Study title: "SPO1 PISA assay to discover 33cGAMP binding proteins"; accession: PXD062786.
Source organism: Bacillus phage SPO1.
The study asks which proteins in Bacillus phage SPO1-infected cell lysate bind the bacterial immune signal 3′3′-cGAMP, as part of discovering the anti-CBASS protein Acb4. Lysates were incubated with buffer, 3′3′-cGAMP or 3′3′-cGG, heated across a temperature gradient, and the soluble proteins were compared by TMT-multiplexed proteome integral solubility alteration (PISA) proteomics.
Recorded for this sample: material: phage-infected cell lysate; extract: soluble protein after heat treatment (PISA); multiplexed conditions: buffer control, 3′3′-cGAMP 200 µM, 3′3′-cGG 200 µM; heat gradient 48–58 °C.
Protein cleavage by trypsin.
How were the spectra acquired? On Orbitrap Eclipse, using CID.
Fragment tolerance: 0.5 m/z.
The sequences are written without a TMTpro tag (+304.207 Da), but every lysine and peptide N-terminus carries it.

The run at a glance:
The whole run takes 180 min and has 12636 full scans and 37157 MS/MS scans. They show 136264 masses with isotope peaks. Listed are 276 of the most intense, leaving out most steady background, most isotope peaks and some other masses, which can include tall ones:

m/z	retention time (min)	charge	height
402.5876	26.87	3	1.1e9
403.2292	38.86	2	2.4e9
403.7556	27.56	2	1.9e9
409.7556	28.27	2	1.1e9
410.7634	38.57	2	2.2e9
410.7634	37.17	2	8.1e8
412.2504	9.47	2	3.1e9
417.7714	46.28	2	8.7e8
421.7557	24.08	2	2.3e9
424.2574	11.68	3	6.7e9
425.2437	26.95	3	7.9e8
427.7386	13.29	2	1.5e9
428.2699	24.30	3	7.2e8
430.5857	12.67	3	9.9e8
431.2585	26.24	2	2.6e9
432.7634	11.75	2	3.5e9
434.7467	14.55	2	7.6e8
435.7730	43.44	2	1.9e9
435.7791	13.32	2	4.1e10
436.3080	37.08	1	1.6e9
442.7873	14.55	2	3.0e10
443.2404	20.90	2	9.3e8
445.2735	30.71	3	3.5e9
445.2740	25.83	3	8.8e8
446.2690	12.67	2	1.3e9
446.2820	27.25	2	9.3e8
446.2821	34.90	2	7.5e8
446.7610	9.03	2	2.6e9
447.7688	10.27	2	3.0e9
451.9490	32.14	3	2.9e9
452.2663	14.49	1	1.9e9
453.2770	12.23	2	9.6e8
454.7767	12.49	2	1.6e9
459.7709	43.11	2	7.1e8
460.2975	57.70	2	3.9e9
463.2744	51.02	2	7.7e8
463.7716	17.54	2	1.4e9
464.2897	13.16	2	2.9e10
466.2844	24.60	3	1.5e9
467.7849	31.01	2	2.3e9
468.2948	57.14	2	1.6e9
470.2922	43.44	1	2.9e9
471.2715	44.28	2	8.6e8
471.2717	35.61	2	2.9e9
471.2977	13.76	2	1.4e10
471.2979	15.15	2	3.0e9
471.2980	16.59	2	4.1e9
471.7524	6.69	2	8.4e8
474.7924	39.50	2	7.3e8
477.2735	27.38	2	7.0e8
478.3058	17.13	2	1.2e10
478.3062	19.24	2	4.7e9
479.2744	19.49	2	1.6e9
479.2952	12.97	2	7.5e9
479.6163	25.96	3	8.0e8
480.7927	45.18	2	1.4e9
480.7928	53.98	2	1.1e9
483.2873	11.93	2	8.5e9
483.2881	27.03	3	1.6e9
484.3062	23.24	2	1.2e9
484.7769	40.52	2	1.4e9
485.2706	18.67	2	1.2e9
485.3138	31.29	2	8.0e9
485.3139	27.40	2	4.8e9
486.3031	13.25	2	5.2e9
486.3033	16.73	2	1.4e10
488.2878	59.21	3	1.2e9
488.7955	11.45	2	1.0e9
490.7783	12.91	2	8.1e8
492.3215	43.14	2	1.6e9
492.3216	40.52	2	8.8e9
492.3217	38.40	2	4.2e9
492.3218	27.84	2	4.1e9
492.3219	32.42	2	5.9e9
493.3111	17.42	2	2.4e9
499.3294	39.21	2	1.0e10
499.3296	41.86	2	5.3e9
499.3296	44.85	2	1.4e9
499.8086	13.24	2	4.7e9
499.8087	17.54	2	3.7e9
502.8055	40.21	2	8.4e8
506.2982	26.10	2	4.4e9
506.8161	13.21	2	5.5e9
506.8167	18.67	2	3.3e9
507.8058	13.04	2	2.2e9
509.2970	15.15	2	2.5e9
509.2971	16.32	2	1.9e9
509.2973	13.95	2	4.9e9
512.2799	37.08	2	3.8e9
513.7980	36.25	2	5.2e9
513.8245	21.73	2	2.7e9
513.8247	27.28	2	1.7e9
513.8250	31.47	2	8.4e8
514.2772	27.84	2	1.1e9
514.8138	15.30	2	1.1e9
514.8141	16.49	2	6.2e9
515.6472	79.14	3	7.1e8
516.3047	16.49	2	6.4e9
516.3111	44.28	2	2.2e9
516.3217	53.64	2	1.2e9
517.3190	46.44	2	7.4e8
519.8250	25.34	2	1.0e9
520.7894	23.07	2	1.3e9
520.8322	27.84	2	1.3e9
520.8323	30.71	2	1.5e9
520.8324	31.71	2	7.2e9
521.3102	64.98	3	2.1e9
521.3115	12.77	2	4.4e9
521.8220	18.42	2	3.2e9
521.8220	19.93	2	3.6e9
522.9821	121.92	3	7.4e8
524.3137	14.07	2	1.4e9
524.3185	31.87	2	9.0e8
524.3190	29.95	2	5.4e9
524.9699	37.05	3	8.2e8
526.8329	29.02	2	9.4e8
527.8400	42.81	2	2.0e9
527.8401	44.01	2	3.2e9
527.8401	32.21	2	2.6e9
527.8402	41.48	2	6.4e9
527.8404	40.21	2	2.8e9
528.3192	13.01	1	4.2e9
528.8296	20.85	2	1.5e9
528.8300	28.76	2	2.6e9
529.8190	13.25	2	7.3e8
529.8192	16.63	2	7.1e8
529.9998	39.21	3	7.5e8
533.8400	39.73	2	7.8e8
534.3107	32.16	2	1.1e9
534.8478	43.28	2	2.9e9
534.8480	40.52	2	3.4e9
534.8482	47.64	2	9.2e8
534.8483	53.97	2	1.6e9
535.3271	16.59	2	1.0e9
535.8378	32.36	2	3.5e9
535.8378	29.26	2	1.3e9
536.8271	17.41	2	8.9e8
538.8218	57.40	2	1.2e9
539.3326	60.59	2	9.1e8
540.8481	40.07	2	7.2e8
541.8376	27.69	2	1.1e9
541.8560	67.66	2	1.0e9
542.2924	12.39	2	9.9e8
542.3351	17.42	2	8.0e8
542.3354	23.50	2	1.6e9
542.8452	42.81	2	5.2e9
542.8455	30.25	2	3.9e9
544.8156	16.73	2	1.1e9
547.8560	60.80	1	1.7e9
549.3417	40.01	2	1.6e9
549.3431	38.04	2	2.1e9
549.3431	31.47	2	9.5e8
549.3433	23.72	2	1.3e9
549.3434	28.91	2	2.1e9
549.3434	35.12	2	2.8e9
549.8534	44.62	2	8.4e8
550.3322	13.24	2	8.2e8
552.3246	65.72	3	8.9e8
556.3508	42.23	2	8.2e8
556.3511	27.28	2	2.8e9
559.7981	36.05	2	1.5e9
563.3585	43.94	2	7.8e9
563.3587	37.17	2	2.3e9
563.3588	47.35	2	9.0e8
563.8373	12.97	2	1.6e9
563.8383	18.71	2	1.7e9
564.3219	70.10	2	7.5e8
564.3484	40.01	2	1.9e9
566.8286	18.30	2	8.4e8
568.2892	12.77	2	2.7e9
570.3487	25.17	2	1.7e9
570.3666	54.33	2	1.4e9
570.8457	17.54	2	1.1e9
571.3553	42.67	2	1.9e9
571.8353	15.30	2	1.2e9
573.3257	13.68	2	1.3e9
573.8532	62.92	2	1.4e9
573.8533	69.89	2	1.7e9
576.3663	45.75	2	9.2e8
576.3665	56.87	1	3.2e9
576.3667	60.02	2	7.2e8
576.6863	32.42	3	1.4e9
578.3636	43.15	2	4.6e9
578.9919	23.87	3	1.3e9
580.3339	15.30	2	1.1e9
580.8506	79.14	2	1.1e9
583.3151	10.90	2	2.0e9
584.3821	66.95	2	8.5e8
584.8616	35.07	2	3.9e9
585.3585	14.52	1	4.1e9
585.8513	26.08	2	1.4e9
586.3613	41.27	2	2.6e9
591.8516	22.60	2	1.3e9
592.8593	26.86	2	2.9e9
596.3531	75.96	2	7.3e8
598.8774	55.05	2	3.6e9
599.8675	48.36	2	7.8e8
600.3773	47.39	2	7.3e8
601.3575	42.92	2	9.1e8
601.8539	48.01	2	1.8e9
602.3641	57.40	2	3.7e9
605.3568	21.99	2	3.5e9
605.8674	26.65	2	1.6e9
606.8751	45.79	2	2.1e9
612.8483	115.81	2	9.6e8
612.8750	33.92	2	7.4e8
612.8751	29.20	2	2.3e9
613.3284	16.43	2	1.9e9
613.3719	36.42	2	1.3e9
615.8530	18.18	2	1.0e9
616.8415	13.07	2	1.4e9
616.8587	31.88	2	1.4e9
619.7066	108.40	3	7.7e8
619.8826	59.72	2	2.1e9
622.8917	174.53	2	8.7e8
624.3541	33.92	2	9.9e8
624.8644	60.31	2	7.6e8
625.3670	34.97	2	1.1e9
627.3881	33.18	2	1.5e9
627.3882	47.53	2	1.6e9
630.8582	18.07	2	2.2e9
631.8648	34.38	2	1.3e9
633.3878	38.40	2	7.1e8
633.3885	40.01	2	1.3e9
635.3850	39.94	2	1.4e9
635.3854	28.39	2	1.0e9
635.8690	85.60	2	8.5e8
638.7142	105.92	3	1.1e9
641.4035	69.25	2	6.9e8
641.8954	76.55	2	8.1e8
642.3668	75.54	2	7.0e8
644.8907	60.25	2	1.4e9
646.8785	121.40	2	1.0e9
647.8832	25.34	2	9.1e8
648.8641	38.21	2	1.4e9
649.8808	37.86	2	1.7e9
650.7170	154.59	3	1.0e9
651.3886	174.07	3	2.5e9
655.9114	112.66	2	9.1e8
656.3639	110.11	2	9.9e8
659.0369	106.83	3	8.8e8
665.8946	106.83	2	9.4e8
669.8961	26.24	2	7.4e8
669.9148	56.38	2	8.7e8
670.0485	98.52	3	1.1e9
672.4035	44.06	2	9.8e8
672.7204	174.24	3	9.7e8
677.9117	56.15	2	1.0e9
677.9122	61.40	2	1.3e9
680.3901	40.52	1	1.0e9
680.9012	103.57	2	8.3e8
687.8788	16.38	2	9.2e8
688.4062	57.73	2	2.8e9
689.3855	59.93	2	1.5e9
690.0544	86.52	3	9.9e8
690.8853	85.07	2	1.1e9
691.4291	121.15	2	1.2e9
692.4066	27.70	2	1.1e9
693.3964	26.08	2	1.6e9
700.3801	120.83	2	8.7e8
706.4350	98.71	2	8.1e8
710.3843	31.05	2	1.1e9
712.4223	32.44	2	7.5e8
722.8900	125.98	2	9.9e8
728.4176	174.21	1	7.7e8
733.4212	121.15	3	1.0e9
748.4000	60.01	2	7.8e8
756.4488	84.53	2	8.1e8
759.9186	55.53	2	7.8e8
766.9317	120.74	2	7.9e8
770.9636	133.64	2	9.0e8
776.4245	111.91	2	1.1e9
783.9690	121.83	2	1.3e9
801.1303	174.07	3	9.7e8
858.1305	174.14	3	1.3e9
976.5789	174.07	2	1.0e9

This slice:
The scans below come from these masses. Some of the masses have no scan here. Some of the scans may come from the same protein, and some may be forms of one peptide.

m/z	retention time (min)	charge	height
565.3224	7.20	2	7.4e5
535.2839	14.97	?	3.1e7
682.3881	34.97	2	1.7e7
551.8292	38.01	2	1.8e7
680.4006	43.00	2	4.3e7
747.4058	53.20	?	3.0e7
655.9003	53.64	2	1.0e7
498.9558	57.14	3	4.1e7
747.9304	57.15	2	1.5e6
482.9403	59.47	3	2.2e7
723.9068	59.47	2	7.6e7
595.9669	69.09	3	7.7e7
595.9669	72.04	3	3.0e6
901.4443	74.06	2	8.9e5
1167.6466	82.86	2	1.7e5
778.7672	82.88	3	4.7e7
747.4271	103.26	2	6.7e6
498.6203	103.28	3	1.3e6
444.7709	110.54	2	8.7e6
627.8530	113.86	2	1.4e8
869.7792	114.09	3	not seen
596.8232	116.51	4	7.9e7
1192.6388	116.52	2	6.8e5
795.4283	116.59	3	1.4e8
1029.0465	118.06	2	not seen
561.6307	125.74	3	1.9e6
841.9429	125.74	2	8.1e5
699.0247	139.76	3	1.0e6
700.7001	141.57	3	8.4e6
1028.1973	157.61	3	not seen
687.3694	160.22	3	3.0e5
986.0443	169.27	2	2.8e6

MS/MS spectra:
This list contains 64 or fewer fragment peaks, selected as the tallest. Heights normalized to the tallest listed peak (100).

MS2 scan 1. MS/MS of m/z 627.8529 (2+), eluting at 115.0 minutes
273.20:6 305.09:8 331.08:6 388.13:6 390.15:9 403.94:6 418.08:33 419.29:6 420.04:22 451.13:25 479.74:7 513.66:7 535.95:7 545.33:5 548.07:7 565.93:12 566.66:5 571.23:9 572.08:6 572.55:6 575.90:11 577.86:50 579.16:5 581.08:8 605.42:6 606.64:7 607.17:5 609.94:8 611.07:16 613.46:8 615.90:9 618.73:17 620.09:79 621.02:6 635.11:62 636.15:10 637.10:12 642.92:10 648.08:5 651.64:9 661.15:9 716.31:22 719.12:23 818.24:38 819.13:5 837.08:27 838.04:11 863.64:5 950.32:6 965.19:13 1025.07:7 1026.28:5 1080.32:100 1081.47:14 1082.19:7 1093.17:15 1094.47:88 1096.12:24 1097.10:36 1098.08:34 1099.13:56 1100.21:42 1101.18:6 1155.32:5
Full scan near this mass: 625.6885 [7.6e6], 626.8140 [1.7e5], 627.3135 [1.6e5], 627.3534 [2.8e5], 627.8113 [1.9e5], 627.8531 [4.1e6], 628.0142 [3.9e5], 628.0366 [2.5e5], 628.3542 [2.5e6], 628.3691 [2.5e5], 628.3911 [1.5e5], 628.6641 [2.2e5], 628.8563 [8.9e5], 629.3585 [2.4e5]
Proposed peptides:
1. ISDVVFDR 98%
Ions assigned: 390.15 = a1; 418.08 = b1; 420.04 = y3-NH3; 535.95 = y4; 618.73 = p-H2O^2; 620.09 = b3; 621.02 = b3 M+1; 635.11 = y5; 636.15 = y5 M+1; 719.12 = b4; 818.24 = b5; 837.08 = y7; 838.04 = y7 M+1; 965.19 = b6; 1080.32 = b7; 1081.47 = b7 M+1

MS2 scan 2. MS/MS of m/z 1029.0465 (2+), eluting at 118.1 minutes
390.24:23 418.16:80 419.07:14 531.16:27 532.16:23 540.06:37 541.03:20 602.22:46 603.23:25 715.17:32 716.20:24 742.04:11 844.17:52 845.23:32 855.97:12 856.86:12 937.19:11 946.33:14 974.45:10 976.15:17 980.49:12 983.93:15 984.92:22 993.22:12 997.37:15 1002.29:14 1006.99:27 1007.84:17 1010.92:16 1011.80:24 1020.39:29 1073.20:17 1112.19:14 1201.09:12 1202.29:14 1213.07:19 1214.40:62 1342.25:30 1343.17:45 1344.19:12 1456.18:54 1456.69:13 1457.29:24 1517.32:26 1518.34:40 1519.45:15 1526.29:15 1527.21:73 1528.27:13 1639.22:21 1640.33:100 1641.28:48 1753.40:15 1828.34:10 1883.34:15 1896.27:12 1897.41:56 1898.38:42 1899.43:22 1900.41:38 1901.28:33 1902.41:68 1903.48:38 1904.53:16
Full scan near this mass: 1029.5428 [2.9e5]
Proposed peptides:
1. ILALETQQNSDTTYR 99%
Ions assigned: 390.24 = a1; 418.16 = b1; 419.07 = b1 M+1; 531.16 = b2; 540.06 = y4; 602.22 = b3; 715.17 = b4; 742.04 = y6; 844.17 = b5; 845.23 = b5 M+1; 855.97 = y7; 1073.20 = b7; 1112.19 = y9; 1213.07 = y10; 1342.25 = y11; 1526.29 = y13

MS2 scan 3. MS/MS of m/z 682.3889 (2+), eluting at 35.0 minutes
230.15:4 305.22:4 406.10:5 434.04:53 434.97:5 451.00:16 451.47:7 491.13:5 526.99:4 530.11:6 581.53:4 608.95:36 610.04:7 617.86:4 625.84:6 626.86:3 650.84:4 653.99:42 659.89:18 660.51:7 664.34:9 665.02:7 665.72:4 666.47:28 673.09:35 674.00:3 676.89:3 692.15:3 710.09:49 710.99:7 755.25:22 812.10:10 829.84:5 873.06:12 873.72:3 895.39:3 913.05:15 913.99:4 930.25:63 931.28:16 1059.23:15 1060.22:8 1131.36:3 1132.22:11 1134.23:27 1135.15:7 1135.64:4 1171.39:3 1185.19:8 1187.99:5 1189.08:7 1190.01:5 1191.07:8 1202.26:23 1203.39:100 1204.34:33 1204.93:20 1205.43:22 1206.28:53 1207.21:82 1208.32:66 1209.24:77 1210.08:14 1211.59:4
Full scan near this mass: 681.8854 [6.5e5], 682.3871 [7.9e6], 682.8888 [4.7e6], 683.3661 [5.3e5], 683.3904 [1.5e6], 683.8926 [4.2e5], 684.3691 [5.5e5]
Proposed peptides:
1. EGYTGTK 80%
Ions assigned: 406.10 = a1; 434.04 = b1; 434.97 = b1 M+1; 451.00 = y1; 491.13 = b2; 608.95 = y3; 610.04 = y3 M+1; 653.99 = b3; 673.09 = p-H2O^2; 692.15 = y4-H2O; 710.09 = y4; 710.99 = y4 M+1; 755.25 = b4; 812.10 = b5; 873.06 = y5; 913.05 = b6; 913.99 = b6 M+1; 930.25 = y6; 931.28 = y6 M+1

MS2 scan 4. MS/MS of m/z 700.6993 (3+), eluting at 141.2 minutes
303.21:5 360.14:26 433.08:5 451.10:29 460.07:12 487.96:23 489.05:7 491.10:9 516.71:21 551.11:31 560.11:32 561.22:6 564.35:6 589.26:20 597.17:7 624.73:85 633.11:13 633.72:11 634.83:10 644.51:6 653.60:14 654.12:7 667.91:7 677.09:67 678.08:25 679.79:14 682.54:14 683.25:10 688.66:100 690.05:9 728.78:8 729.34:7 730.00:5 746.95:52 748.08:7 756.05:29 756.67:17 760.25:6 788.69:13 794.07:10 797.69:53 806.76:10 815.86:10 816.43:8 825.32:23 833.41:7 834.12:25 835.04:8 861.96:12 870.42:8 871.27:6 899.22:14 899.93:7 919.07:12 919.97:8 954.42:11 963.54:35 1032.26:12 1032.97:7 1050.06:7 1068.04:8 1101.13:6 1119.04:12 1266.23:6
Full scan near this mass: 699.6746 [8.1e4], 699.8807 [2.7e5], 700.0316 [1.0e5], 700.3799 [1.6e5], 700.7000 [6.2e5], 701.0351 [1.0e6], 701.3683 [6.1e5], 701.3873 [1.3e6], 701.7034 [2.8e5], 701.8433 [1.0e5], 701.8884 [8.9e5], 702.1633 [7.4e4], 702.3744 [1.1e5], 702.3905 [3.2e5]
Proposed peptides:
1. IASIDDLSFSGTTQGQR 99%
Ions assigned: 360.14 = y3; 487.96 = y4; 491.10 = y9^2; 516.71 = b7^2; 551.11 = b8-H2O^2; 560.11 = b8^2; 589.26 = y5; 624.73 = b9-H2O^2; 633.72 = b9^2; 677.09 = b10^2; 690.05 = y6; 746.95 = y7; 748.08 = y7 M+1; 756.05 = b12^2; 806.76 = b13^2 or y15^2; 834.12 = y8; 835.04 = y8 M+1; 861.96 = b14-H2O^2; 899.22 = b15^2; 919.07 = b6; 919.97 = b6 M+1; 954.42 = b16-H2O^2; 963.54 = b16^2; 1032.26 = b7

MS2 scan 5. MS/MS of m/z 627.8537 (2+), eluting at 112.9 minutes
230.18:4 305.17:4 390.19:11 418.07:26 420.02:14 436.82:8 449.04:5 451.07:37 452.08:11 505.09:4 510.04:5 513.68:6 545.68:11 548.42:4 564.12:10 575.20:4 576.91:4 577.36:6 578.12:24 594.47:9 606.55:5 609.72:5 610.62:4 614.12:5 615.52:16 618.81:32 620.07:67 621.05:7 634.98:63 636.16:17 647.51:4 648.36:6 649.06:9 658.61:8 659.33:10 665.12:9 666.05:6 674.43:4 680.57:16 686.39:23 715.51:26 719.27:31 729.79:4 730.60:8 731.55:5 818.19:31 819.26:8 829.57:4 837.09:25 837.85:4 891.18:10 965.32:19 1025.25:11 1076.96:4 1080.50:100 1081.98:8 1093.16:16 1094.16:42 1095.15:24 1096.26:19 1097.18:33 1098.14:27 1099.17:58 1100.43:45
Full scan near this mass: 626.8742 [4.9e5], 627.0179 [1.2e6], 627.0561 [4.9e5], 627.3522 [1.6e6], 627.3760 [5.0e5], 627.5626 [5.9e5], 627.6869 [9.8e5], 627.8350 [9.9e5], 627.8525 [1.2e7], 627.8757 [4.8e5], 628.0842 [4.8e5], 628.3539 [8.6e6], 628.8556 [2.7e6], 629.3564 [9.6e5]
Same precursor as scan 1, but 2 min earlier. The peaks in common include scan 1's b1, b3, b4, b5, b6, b7, y5 and y7.
Proposed peptides:
1. ISDVVFDR 98%
Ions assigned: 390.19 = a1; 418.07 = b1; 420.02 = y3-NH3; 436.82 = y3; 505.09 = b2; 618.81 = p-H2O^2; 620.07 = b3; 621.05 = b3 M+1; 634.98 = y5; 636.16 = y5 M+1; 719.27 = b4; 818.19 = b5; 837.09 = y7; 965.32 = b6; 1080.50 = b7

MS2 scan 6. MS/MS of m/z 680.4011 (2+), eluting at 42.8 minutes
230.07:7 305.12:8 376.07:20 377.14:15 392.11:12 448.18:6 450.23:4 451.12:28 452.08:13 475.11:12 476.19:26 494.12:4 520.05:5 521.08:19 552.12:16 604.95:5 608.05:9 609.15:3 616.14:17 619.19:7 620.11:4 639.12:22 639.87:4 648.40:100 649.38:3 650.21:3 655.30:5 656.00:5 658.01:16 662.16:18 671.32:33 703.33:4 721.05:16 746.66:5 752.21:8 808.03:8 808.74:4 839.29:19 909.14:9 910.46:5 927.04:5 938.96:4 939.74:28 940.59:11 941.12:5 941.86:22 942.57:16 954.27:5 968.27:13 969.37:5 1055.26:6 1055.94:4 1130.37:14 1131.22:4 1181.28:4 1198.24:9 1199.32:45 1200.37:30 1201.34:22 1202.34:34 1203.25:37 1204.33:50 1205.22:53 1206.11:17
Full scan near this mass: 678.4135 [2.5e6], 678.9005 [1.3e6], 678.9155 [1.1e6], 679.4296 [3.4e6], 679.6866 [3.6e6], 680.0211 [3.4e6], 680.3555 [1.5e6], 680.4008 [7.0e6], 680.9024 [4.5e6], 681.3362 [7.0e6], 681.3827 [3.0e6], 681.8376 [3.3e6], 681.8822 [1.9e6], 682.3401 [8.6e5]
Proposed peptides:
1. SESLSTK 99%
Ions assigned: 392.11 = b1; 451.12 = y1; 521.08 = b2; 552.12 = y2; 608.05 = b3; 609.15 = b3 M+1; 639.12 = y3; 671.32 = p-H2O^2; 703.33 = b4-H2O; 721.05 = b4; 752.21 = y4; 839.29 = y5; 909.14 = b6; 968.27 = y6; 969.37 = y6 M+1

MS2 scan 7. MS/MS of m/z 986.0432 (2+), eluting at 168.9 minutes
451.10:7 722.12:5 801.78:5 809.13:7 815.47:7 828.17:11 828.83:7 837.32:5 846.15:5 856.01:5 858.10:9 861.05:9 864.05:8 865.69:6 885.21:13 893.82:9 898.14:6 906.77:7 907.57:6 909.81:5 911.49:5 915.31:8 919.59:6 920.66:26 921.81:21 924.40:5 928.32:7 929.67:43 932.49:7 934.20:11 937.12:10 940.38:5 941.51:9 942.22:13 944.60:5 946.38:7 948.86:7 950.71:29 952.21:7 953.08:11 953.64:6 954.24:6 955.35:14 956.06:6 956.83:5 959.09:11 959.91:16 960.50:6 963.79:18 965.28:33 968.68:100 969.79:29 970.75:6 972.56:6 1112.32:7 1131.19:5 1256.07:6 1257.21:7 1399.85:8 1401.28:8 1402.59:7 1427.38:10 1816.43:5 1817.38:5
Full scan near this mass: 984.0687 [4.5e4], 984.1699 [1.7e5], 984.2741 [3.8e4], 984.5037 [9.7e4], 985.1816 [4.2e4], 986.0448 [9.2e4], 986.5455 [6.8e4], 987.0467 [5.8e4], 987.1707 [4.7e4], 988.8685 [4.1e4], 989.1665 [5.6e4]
Proposed peptides: no reliable match

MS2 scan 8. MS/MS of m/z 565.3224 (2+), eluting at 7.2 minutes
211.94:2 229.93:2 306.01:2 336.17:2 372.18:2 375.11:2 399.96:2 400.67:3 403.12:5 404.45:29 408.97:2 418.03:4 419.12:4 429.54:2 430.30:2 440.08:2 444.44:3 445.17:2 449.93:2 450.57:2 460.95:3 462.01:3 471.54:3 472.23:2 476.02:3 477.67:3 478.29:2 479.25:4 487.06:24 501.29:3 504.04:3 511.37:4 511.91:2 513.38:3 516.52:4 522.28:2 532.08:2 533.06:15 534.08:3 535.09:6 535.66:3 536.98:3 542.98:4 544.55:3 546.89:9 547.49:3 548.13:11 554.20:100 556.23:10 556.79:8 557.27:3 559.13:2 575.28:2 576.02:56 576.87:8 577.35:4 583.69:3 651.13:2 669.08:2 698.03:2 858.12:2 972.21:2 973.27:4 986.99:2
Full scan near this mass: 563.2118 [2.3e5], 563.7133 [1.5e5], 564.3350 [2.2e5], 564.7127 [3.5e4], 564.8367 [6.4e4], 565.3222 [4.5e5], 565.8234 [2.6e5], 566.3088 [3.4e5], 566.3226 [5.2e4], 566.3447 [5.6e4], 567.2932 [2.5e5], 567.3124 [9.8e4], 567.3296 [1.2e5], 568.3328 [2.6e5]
Proposed peptides:
1. RDPNAPR 70%
Ions assigned: 548.13 = a2; 554.20 = y5; 556.23 = p-H2O^2; 576.02 = b2; 576.87 = b2 M+1

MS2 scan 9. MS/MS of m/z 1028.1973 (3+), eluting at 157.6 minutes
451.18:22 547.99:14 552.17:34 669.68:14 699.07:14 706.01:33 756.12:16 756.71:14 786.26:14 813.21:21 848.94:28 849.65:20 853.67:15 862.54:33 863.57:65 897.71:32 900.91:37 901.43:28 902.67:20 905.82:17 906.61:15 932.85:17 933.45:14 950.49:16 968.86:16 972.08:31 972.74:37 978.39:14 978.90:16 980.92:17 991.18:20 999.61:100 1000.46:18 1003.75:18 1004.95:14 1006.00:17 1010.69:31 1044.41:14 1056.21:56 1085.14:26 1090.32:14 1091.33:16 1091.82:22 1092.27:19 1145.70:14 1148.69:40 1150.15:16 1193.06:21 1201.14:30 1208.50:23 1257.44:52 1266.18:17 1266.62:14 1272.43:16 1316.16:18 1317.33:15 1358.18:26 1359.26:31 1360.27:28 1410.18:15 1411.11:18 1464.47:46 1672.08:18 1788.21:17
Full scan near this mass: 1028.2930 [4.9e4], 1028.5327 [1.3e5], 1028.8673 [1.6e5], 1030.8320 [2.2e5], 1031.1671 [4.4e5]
Proposed peptides:
1. LDHPDNVSIDTGGVSADIADSFTK 99%
Ions assigned: 451.18 = y1; 552.17 = y2; 699.07 = y3; 706.01 = b10^2; 786.26 = y4 or y13^2; 813.21 = b13^2; 862.54 = b14^2; 901.43 = y5; 932.85 = b16-H2O^2; 972.74 = y6; 978.39 = b6-H2O; 999.61 = b17^2; 1044.41 = y18^2; 1056.21 = b18^2; 1091.33 = b19^2; 1148.69 = b20^2; 1193.06 = b21^2; 1266.18 = b22^2

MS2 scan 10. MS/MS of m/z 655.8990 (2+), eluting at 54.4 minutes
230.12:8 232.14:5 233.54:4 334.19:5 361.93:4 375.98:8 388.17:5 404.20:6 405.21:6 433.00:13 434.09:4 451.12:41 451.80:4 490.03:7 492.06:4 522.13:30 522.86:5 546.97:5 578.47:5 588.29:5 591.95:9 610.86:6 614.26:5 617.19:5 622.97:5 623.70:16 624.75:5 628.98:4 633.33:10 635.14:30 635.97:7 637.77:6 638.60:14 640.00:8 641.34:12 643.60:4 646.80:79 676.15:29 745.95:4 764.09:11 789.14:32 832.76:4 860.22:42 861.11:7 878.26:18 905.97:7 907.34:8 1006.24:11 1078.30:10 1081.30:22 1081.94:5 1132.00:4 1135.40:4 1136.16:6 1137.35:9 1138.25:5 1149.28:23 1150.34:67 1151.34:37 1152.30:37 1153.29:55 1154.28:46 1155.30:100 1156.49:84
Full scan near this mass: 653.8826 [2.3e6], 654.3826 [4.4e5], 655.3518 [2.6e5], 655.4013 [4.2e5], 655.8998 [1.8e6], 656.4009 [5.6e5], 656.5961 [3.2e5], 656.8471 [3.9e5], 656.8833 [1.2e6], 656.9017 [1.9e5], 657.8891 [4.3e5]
Proposed peptides:
1. GANELAK 99%
Ions assigned: 361.93 = b1; 433.00 = b2; 451.12 = y1; 522.13 = y2; 546.97 = b3; 617.19 = y3-H2O; 635.14 = y3; 635.97 = y3 M+1; 646.80 = p-H2O^2; 676.15 = b4; 764.09 = y4; 789.14 = b5; 860.22 = b6; 861.11 = b6 M+1; 878.26 = y5

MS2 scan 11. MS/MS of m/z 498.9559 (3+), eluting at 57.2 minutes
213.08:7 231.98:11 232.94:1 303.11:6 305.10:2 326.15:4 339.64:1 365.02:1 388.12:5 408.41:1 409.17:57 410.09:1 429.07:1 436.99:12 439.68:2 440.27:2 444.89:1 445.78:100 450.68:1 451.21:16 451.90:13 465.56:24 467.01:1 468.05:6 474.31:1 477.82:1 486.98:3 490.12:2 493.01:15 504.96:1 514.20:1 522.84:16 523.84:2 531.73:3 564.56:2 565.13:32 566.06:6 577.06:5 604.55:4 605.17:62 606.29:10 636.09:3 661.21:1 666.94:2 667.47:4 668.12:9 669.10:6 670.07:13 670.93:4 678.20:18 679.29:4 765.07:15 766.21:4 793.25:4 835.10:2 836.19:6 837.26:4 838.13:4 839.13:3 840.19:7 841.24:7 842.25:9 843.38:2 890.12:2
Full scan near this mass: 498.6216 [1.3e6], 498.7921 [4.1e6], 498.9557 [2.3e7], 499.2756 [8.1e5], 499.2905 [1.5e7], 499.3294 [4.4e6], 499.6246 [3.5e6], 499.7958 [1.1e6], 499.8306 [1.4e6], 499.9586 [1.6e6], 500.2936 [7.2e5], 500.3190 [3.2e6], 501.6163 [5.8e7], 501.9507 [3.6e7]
Proposed peptides:
1. YHPDINK 99%
Ions assigned: 303.11 = b2^2; 409.17 = b4^2; 445.78 = y5^2; 451.21 = y1; 465.56 = b5^2; 468.05 = b1; 493.01 = p-H2O^3; 522.84 = b6^2; 565.13 = y2; 566.06 = y2 M+1; 577.06 = a2; 605.17 = b2; 606.29 = b2 M+1; 678.20 = y3; 679.29 = y3 M+1; 793.25 = y4

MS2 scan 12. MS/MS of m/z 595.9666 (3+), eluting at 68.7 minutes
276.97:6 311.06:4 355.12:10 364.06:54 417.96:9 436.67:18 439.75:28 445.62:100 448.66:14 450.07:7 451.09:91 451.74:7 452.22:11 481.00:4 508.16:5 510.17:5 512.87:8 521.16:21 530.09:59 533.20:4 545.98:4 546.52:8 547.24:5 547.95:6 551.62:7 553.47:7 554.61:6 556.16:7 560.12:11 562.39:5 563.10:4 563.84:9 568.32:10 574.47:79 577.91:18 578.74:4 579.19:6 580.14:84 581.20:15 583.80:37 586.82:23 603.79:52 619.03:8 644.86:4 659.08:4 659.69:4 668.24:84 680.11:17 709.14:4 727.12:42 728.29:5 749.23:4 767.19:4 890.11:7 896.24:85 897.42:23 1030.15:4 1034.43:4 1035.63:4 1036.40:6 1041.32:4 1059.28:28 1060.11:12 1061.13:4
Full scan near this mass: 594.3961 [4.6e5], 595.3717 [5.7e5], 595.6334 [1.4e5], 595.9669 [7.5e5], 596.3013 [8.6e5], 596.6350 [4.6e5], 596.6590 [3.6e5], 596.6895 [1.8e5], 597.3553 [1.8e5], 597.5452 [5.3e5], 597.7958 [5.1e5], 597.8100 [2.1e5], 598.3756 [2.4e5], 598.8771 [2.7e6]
Proposed peptides:
1. IDM(+15.99)SEYM(+15.99)EK 65%
2. LDM(+15.99)SEYM(+15.99)EK 35%
The I/L forms fit the peaks equally well.
Ions assigned (first sequence): 364.06 = y3^2; 417.96 = b1; 436.67 = y4-H2O^2; 439.75 = b5-H2O^2; 445.62 = y4^2; 448.66 = b5^2; 451.09 = y1; 510.17 = y5^2; 521.16 = b6-H2O^2; 530.09 = b6^2; 533.20 = b2; 580.14 = y2; 581.20 = y2 M+1; 603.79 = b7^2; 659.08 = b8-H2O^2; 668.24 = b8^2; 680.11 = b3; 727.12 = y3; 728.29 = y3 M+1; 749.23 = b4-H2O; 767.19 = b4; 896.24 = b5; 897.42 = b5 M+1; 1041.32 = b6-H2O; 1059.28 = b6; 1060.11 = b6 M+1

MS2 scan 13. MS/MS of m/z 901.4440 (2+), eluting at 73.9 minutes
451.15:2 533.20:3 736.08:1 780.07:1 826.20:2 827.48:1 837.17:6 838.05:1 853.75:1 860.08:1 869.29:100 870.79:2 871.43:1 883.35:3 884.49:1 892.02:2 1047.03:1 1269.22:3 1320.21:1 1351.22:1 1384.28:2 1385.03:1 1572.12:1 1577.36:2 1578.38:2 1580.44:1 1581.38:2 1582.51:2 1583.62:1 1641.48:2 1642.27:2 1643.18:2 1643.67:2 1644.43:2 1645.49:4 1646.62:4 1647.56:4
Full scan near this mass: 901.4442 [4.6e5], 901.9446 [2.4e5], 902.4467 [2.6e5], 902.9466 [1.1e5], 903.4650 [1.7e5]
Proposed peptides:
1. IDM(+31.99)SEYM(+15.99)EK 20%
2. LDM(+31.99)SEYM(+15.99)EK 5%
The I/L forms fit the peaks equally well.
Ions assigned (first sequence): 451.15 = y1; 533.20 = b2; 892.02 = p-H2O^2; 1269.22 = y7

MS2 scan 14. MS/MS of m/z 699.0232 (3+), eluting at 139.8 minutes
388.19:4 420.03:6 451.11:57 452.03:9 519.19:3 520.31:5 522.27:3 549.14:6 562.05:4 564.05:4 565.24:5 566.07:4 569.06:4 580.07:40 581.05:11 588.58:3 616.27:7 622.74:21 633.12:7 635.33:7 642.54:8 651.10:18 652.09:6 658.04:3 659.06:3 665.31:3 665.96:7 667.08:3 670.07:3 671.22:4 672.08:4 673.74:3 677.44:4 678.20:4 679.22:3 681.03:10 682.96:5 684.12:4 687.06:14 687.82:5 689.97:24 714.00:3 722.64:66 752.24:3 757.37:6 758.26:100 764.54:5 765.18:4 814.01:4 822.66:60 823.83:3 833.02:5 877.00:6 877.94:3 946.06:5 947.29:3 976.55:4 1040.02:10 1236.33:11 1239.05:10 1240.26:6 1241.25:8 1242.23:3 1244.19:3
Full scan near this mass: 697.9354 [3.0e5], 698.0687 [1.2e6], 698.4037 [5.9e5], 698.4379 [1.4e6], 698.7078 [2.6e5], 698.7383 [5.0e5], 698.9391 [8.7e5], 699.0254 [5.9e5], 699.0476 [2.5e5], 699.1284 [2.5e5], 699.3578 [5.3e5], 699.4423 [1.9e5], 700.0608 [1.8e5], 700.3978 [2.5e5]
Proposed peptides:
1. EWADAYGFEAAEK 99%
Ions assigned: 451.11 = y1; 452.03 = y1 M+1; 580.07 = y2; 581.05 = y2 M+1; 622.74 = b8^2; 633.12 = y3-H2O; 651.10 = y3; 652.09 = y3 M+1; 687.06 = b9^2; 722.64 = b10^2; 758.26 = b11^2; 822.66 = b12^2; 1040.02 = b6

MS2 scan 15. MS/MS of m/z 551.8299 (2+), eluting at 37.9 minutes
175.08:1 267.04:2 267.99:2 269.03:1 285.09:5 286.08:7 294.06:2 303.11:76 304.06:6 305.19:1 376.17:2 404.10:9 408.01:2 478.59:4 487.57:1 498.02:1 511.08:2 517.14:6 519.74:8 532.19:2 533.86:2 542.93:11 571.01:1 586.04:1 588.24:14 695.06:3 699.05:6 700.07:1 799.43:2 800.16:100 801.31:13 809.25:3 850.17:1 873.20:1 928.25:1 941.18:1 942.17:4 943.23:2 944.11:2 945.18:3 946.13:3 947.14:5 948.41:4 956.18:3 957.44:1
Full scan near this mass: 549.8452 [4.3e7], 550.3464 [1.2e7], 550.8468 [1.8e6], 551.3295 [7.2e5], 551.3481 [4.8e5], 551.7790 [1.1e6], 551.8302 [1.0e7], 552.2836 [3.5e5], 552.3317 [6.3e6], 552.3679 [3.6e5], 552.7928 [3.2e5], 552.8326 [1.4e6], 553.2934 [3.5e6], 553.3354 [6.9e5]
Proposed peptides:
1. VIAPDQR 95%
Ions assigned: 286.08 = y2-NH3; 303.11 = y2; 404.10 = b1; 517.14 = b2; 542.93 = p-H2O^2; 588.24 = b3; 699.05 = y6; 700.07 = y6 M+1; 800.16 = b5; 801.31 = b5 M+1

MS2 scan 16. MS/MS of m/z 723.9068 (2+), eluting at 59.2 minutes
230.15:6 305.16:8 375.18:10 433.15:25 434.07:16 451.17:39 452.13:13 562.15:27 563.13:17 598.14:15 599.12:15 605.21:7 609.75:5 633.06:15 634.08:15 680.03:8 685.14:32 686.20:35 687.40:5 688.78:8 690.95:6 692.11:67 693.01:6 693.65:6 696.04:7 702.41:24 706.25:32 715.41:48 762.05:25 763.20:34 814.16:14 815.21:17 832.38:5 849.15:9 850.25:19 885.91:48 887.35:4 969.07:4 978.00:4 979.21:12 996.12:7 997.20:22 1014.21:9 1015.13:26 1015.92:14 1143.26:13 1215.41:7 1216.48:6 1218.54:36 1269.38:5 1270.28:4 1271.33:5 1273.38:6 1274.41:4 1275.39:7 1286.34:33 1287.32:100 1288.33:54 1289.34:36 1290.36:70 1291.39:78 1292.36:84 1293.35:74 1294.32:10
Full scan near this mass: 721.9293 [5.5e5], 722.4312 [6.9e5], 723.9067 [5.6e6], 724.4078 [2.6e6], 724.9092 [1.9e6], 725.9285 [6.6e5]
Proposed peptides:
1. QEAESFK 99%
Ions assigned: 433.15 = b1; 451.17 = y1; 452.13 = y1 M+1; 562.15 = b2; 598.14 = y2; 605.21 = a3; 633.06 = b3; 685.14 = y3; 762.05 = b4; 814.16 = y4; 832.38 = b5-NH3; 849.15 = b5; 979.21 = b6-NH3; 1014.21 = y6

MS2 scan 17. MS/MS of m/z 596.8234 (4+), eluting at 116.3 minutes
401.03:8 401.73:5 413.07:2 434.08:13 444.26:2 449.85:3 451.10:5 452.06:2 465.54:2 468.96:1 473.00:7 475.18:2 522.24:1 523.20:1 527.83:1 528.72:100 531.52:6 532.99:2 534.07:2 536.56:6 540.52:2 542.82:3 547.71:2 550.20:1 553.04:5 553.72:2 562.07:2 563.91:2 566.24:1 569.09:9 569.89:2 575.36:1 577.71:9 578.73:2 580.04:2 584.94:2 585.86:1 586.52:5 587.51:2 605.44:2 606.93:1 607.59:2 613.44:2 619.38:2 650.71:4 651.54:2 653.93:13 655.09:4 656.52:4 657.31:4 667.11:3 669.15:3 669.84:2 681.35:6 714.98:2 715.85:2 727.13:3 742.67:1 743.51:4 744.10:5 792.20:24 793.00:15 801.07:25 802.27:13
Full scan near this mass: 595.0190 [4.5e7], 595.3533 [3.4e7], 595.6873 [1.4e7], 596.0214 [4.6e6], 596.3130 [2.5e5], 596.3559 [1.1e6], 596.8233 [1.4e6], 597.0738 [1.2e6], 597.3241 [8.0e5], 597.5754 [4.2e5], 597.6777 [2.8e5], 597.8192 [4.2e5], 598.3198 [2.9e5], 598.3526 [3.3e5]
Proposed peptides:
1. DAYFPGEEVQGTVHVK 99%
Ions assigned: 434.08 = y1-NH3 or y9^3; 451.10 = y1; 452.06 = y1 M+1; 528.72 = y12^3; 653.93 = b3; 655.09 = b3 M+1; 792.20 = y12^2; 801.07 = b4; 802.27 = b4 M+1

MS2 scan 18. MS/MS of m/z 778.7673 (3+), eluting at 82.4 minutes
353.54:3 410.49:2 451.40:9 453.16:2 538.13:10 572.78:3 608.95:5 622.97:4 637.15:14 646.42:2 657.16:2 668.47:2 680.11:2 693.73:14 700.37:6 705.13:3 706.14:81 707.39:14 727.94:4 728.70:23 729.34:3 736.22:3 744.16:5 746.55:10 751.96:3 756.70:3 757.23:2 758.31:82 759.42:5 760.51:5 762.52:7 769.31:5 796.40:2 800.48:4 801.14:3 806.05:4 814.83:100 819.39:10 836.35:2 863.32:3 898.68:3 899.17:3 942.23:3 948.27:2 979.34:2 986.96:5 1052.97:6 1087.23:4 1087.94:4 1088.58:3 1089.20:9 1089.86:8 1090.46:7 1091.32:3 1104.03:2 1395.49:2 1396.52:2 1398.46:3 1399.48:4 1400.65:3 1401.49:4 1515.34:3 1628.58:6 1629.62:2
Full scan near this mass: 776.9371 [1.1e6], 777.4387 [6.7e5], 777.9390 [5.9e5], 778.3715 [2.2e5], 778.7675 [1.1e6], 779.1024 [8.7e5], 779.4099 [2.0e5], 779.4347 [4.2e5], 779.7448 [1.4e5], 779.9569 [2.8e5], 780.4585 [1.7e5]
Proposed peptides:
1. GRNPQTGEEIEIPASK 99%
Ions assigned: 353.54 = y4^2; 451.40 = y1; 538.13 = y2; 572.78 = b8^2; 637.15 = b9^2; 693.73 = b10^2; 706.14 = y4; 729.34 = b4; 758.31 = b11^2; 814.83 = b12^2; 819.39 = y5; 863.32 = b13^2; 898.68 = b14^2; 942.23 = b15^2; 948.27 = y6; 986.96 = y15^2; 1628.58 = b12; 1629.62 = b12 M+1

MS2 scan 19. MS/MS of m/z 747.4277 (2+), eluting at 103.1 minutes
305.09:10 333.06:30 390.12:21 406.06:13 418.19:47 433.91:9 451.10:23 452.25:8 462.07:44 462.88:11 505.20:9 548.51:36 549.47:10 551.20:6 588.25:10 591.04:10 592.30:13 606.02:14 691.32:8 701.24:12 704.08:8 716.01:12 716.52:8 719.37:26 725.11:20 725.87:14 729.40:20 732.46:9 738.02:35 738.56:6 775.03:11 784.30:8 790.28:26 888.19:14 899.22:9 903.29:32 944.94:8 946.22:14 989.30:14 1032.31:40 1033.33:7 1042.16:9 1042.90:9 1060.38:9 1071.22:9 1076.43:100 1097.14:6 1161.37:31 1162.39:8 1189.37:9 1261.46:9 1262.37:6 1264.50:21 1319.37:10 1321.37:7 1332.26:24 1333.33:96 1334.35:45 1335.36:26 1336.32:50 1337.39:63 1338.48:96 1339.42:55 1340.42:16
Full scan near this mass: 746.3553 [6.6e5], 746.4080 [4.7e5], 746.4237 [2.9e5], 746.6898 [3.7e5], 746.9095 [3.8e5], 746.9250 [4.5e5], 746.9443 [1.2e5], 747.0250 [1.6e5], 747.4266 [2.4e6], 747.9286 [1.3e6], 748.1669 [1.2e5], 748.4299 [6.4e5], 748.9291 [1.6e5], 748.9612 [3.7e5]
Proposed peptides:
1. ISTIAIEEGTR 99%
Ions assigned: 333.06 = y3; 390.12 = a1; 418.19 = b1; 462.07 = y4; 462.88 = y4 M+1; 505.20 = b2; 588.25 = b3-H2O; 591.04 = y5; 606.02 = b3; 691.32 = a4; 701.24 = b4-H2O; 704.08 = y6; 719.37 = b4; 738.02 = p-H2O^2; 775.03 = y7; 790.28 = b5; 888.19 = y8; 903.29 = b6; 989.30 = y9; 1032.31 = b7; 1033.33 = b7 M+1; 1076.43 = y10; 1161.37 = b8; 1162.39 = b8 M+1

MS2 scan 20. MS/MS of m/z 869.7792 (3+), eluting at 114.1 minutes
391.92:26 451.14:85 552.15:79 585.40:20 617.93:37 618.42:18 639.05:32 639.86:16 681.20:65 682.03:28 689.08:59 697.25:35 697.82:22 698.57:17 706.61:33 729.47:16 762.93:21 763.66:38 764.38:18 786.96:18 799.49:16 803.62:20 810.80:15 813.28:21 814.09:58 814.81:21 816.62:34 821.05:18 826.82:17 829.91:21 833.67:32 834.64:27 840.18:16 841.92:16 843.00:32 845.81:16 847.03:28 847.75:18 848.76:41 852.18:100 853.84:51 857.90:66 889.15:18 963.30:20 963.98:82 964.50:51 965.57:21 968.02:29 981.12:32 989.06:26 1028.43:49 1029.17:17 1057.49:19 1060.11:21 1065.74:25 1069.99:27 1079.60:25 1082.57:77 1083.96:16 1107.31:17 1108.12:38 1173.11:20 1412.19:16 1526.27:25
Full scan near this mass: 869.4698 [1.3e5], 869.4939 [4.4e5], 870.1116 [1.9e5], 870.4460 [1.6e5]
Proposed peptides:
1. AATGSEM(+15.99)NSGSVITNWETK 90%
Ions assigned: 451.14 = y1; 552.15 = y2; 585.40 = b9^2; 681.20 = y3; 682.03 = y3 M+1; 697.82 = b12-H2O^2; 706.61 = b12^2; 763.66 = y11^2 or b13^2; 814.09 = b14^2; 821.05 = b6; 963.30 = y5-H2O; 963.98 = b16^2; 981.12 = y5; 1028.43 = b17^2; 1069.99 = b18-H2O^2; 1082.57 = y6

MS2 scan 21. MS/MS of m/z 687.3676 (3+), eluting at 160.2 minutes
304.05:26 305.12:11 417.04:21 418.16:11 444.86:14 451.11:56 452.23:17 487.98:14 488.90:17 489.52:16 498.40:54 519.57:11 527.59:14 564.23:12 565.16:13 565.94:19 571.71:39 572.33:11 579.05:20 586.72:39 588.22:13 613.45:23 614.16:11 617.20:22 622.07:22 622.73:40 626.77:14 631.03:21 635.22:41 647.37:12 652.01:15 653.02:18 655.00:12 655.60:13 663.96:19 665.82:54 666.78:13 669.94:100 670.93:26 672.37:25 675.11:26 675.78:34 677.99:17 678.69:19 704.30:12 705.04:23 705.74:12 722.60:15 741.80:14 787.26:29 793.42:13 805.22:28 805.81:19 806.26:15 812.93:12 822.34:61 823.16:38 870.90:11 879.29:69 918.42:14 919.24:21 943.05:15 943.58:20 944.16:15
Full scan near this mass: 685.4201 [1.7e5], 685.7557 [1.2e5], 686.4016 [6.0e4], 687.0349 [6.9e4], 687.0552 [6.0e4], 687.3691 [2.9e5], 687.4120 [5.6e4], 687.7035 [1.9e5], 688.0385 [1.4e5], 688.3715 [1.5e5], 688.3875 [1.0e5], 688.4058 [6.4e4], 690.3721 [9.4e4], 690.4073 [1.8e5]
Proposed peptides:
1. ALYTNQFTLSEALER 90%
Ions assigned: 304.05 = y2; 417.04 = y3; 571.71 = b7^2; 617.20 = y5; 622.73 = b8^2; 669.94 = b9-H2O^2; 678.69 = b9^2; 704.30 = y6; 705.04 = y12^2; 722.60 = b10^2; 822.34 = b12^2; 879.29 = b13^2; 918.42 = y8; 943.58 = b14^2

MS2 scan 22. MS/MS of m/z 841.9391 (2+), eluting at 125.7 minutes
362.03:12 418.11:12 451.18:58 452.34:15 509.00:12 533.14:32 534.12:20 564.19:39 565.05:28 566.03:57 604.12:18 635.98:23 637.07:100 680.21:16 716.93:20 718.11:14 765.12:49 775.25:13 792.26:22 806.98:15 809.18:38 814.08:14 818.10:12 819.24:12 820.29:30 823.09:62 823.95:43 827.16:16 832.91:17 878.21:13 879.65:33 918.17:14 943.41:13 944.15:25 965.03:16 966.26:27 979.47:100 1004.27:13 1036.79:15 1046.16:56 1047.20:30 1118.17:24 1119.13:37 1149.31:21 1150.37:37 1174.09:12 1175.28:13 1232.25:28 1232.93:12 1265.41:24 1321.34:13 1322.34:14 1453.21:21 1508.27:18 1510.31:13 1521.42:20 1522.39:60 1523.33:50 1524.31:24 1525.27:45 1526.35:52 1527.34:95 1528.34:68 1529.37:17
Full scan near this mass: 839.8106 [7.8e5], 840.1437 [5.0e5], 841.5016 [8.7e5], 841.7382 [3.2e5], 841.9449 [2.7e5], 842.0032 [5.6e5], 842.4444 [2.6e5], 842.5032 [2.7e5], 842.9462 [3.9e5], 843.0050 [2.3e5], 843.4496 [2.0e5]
Proposed peptides:
1. GFQPLAEQFGER 95%
Ions assigned: 362.03 = b1; 509.00 = b2; 635.98 = y5; 637.07 = b3; 716.93 = b4-NH3; 765.12 = y6; 818.10 = y7-H2O; 819.24 = a5; 832.91 = p-H2O^2; 918.17 = b6; 1046.16 = y9; 1174.09 = y10; 1175.28 = b8; 1321.34 = y11; 1322.34 = b9

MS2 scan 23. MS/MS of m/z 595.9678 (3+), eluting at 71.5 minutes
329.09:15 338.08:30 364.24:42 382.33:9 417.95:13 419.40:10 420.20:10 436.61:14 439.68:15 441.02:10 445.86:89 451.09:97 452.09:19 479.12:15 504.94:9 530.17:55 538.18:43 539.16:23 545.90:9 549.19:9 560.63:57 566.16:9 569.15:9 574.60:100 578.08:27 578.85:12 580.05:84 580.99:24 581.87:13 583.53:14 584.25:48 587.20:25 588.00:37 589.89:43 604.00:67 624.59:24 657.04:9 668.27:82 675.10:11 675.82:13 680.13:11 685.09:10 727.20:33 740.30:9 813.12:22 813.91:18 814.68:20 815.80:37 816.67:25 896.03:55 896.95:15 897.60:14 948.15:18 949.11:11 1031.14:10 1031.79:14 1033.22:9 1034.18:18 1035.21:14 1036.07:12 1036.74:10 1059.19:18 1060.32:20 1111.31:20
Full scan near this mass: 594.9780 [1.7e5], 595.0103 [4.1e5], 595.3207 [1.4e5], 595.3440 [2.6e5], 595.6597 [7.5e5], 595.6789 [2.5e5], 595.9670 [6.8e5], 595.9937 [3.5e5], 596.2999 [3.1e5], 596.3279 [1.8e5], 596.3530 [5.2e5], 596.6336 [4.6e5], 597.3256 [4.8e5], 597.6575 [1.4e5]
Proposed peptides:
1. IDM(+15.99)SEYM(+15.99)EK 60%
2. LDM(+15.99)SEYM(+15.99)EK 35%
The I/L forms fit the peaks equally well.
Ions assigned (first sequence): 364.24 = y3^2; 417.95 = b1; 439.68 = b5-H2O^2; 445.86 = y4^2; 451.09 = y1; 452.09 = y1 M+1; 530.17 = b6^2; 580.05 = y2; 580.99 = y2 M+1; 589.89 = p-H2O^3; 604.00 = b7^2; 668.27 = b8^2; 680.13 = b3; 727.20 = y3; 896.03 = b5; 896.95 = b5 M+1; 1059.19 = b6

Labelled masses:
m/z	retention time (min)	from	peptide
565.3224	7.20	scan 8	RDPNAPR (uncertain)
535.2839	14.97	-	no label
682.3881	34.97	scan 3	EGYTGTK (uncertain)
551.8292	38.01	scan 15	VIAPDQR
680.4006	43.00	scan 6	SESLSTK
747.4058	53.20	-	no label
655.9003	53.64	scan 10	GANELAK
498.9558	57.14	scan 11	YHPDINK
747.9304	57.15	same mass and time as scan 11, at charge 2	YHPDINK
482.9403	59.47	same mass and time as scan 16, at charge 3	QEAESFK
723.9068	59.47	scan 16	QEAESFK
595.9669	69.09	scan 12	IDM(+15.99)SEYM(+15.99)EK (I or L uncertain)
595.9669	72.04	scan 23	IDM(+15.99)SEYM(+15.99)EK (I or L uncertain)
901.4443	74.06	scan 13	IDM(+31.99)SEYM(+15.99)EK (only a guess)
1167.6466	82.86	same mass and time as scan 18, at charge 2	GRNPQTGEEIEIPASK
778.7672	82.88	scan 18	GRNPQTGEEIEIPASK
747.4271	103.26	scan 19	ISTIAIEEGTR
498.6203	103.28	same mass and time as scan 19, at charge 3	ISTIAIEEGTR
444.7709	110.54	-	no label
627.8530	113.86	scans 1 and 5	ISDVVFDR
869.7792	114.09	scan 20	AATGSEM(+15.99)NSGSVITNWETK
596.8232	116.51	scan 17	DAYFPGEEVQGTVHVK
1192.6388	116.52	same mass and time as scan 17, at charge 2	DAYFPGEEVQGTVHVK
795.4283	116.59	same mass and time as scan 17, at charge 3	DAYFPGEEVQGTVHVK
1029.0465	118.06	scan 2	ILALETQQNSDTTYR
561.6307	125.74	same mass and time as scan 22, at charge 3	GFQPLAEQFGER
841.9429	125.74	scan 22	GFQPLAEQFGER
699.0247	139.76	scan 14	EWADAYGFEAAEK
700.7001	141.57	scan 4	IASIDDLSFSGTTQGQR
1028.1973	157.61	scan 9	LDHPDNVSIDTGGVSADIADSFTK
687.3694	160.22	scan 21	ALYTNQFTLSEALER
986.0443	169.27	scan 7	no label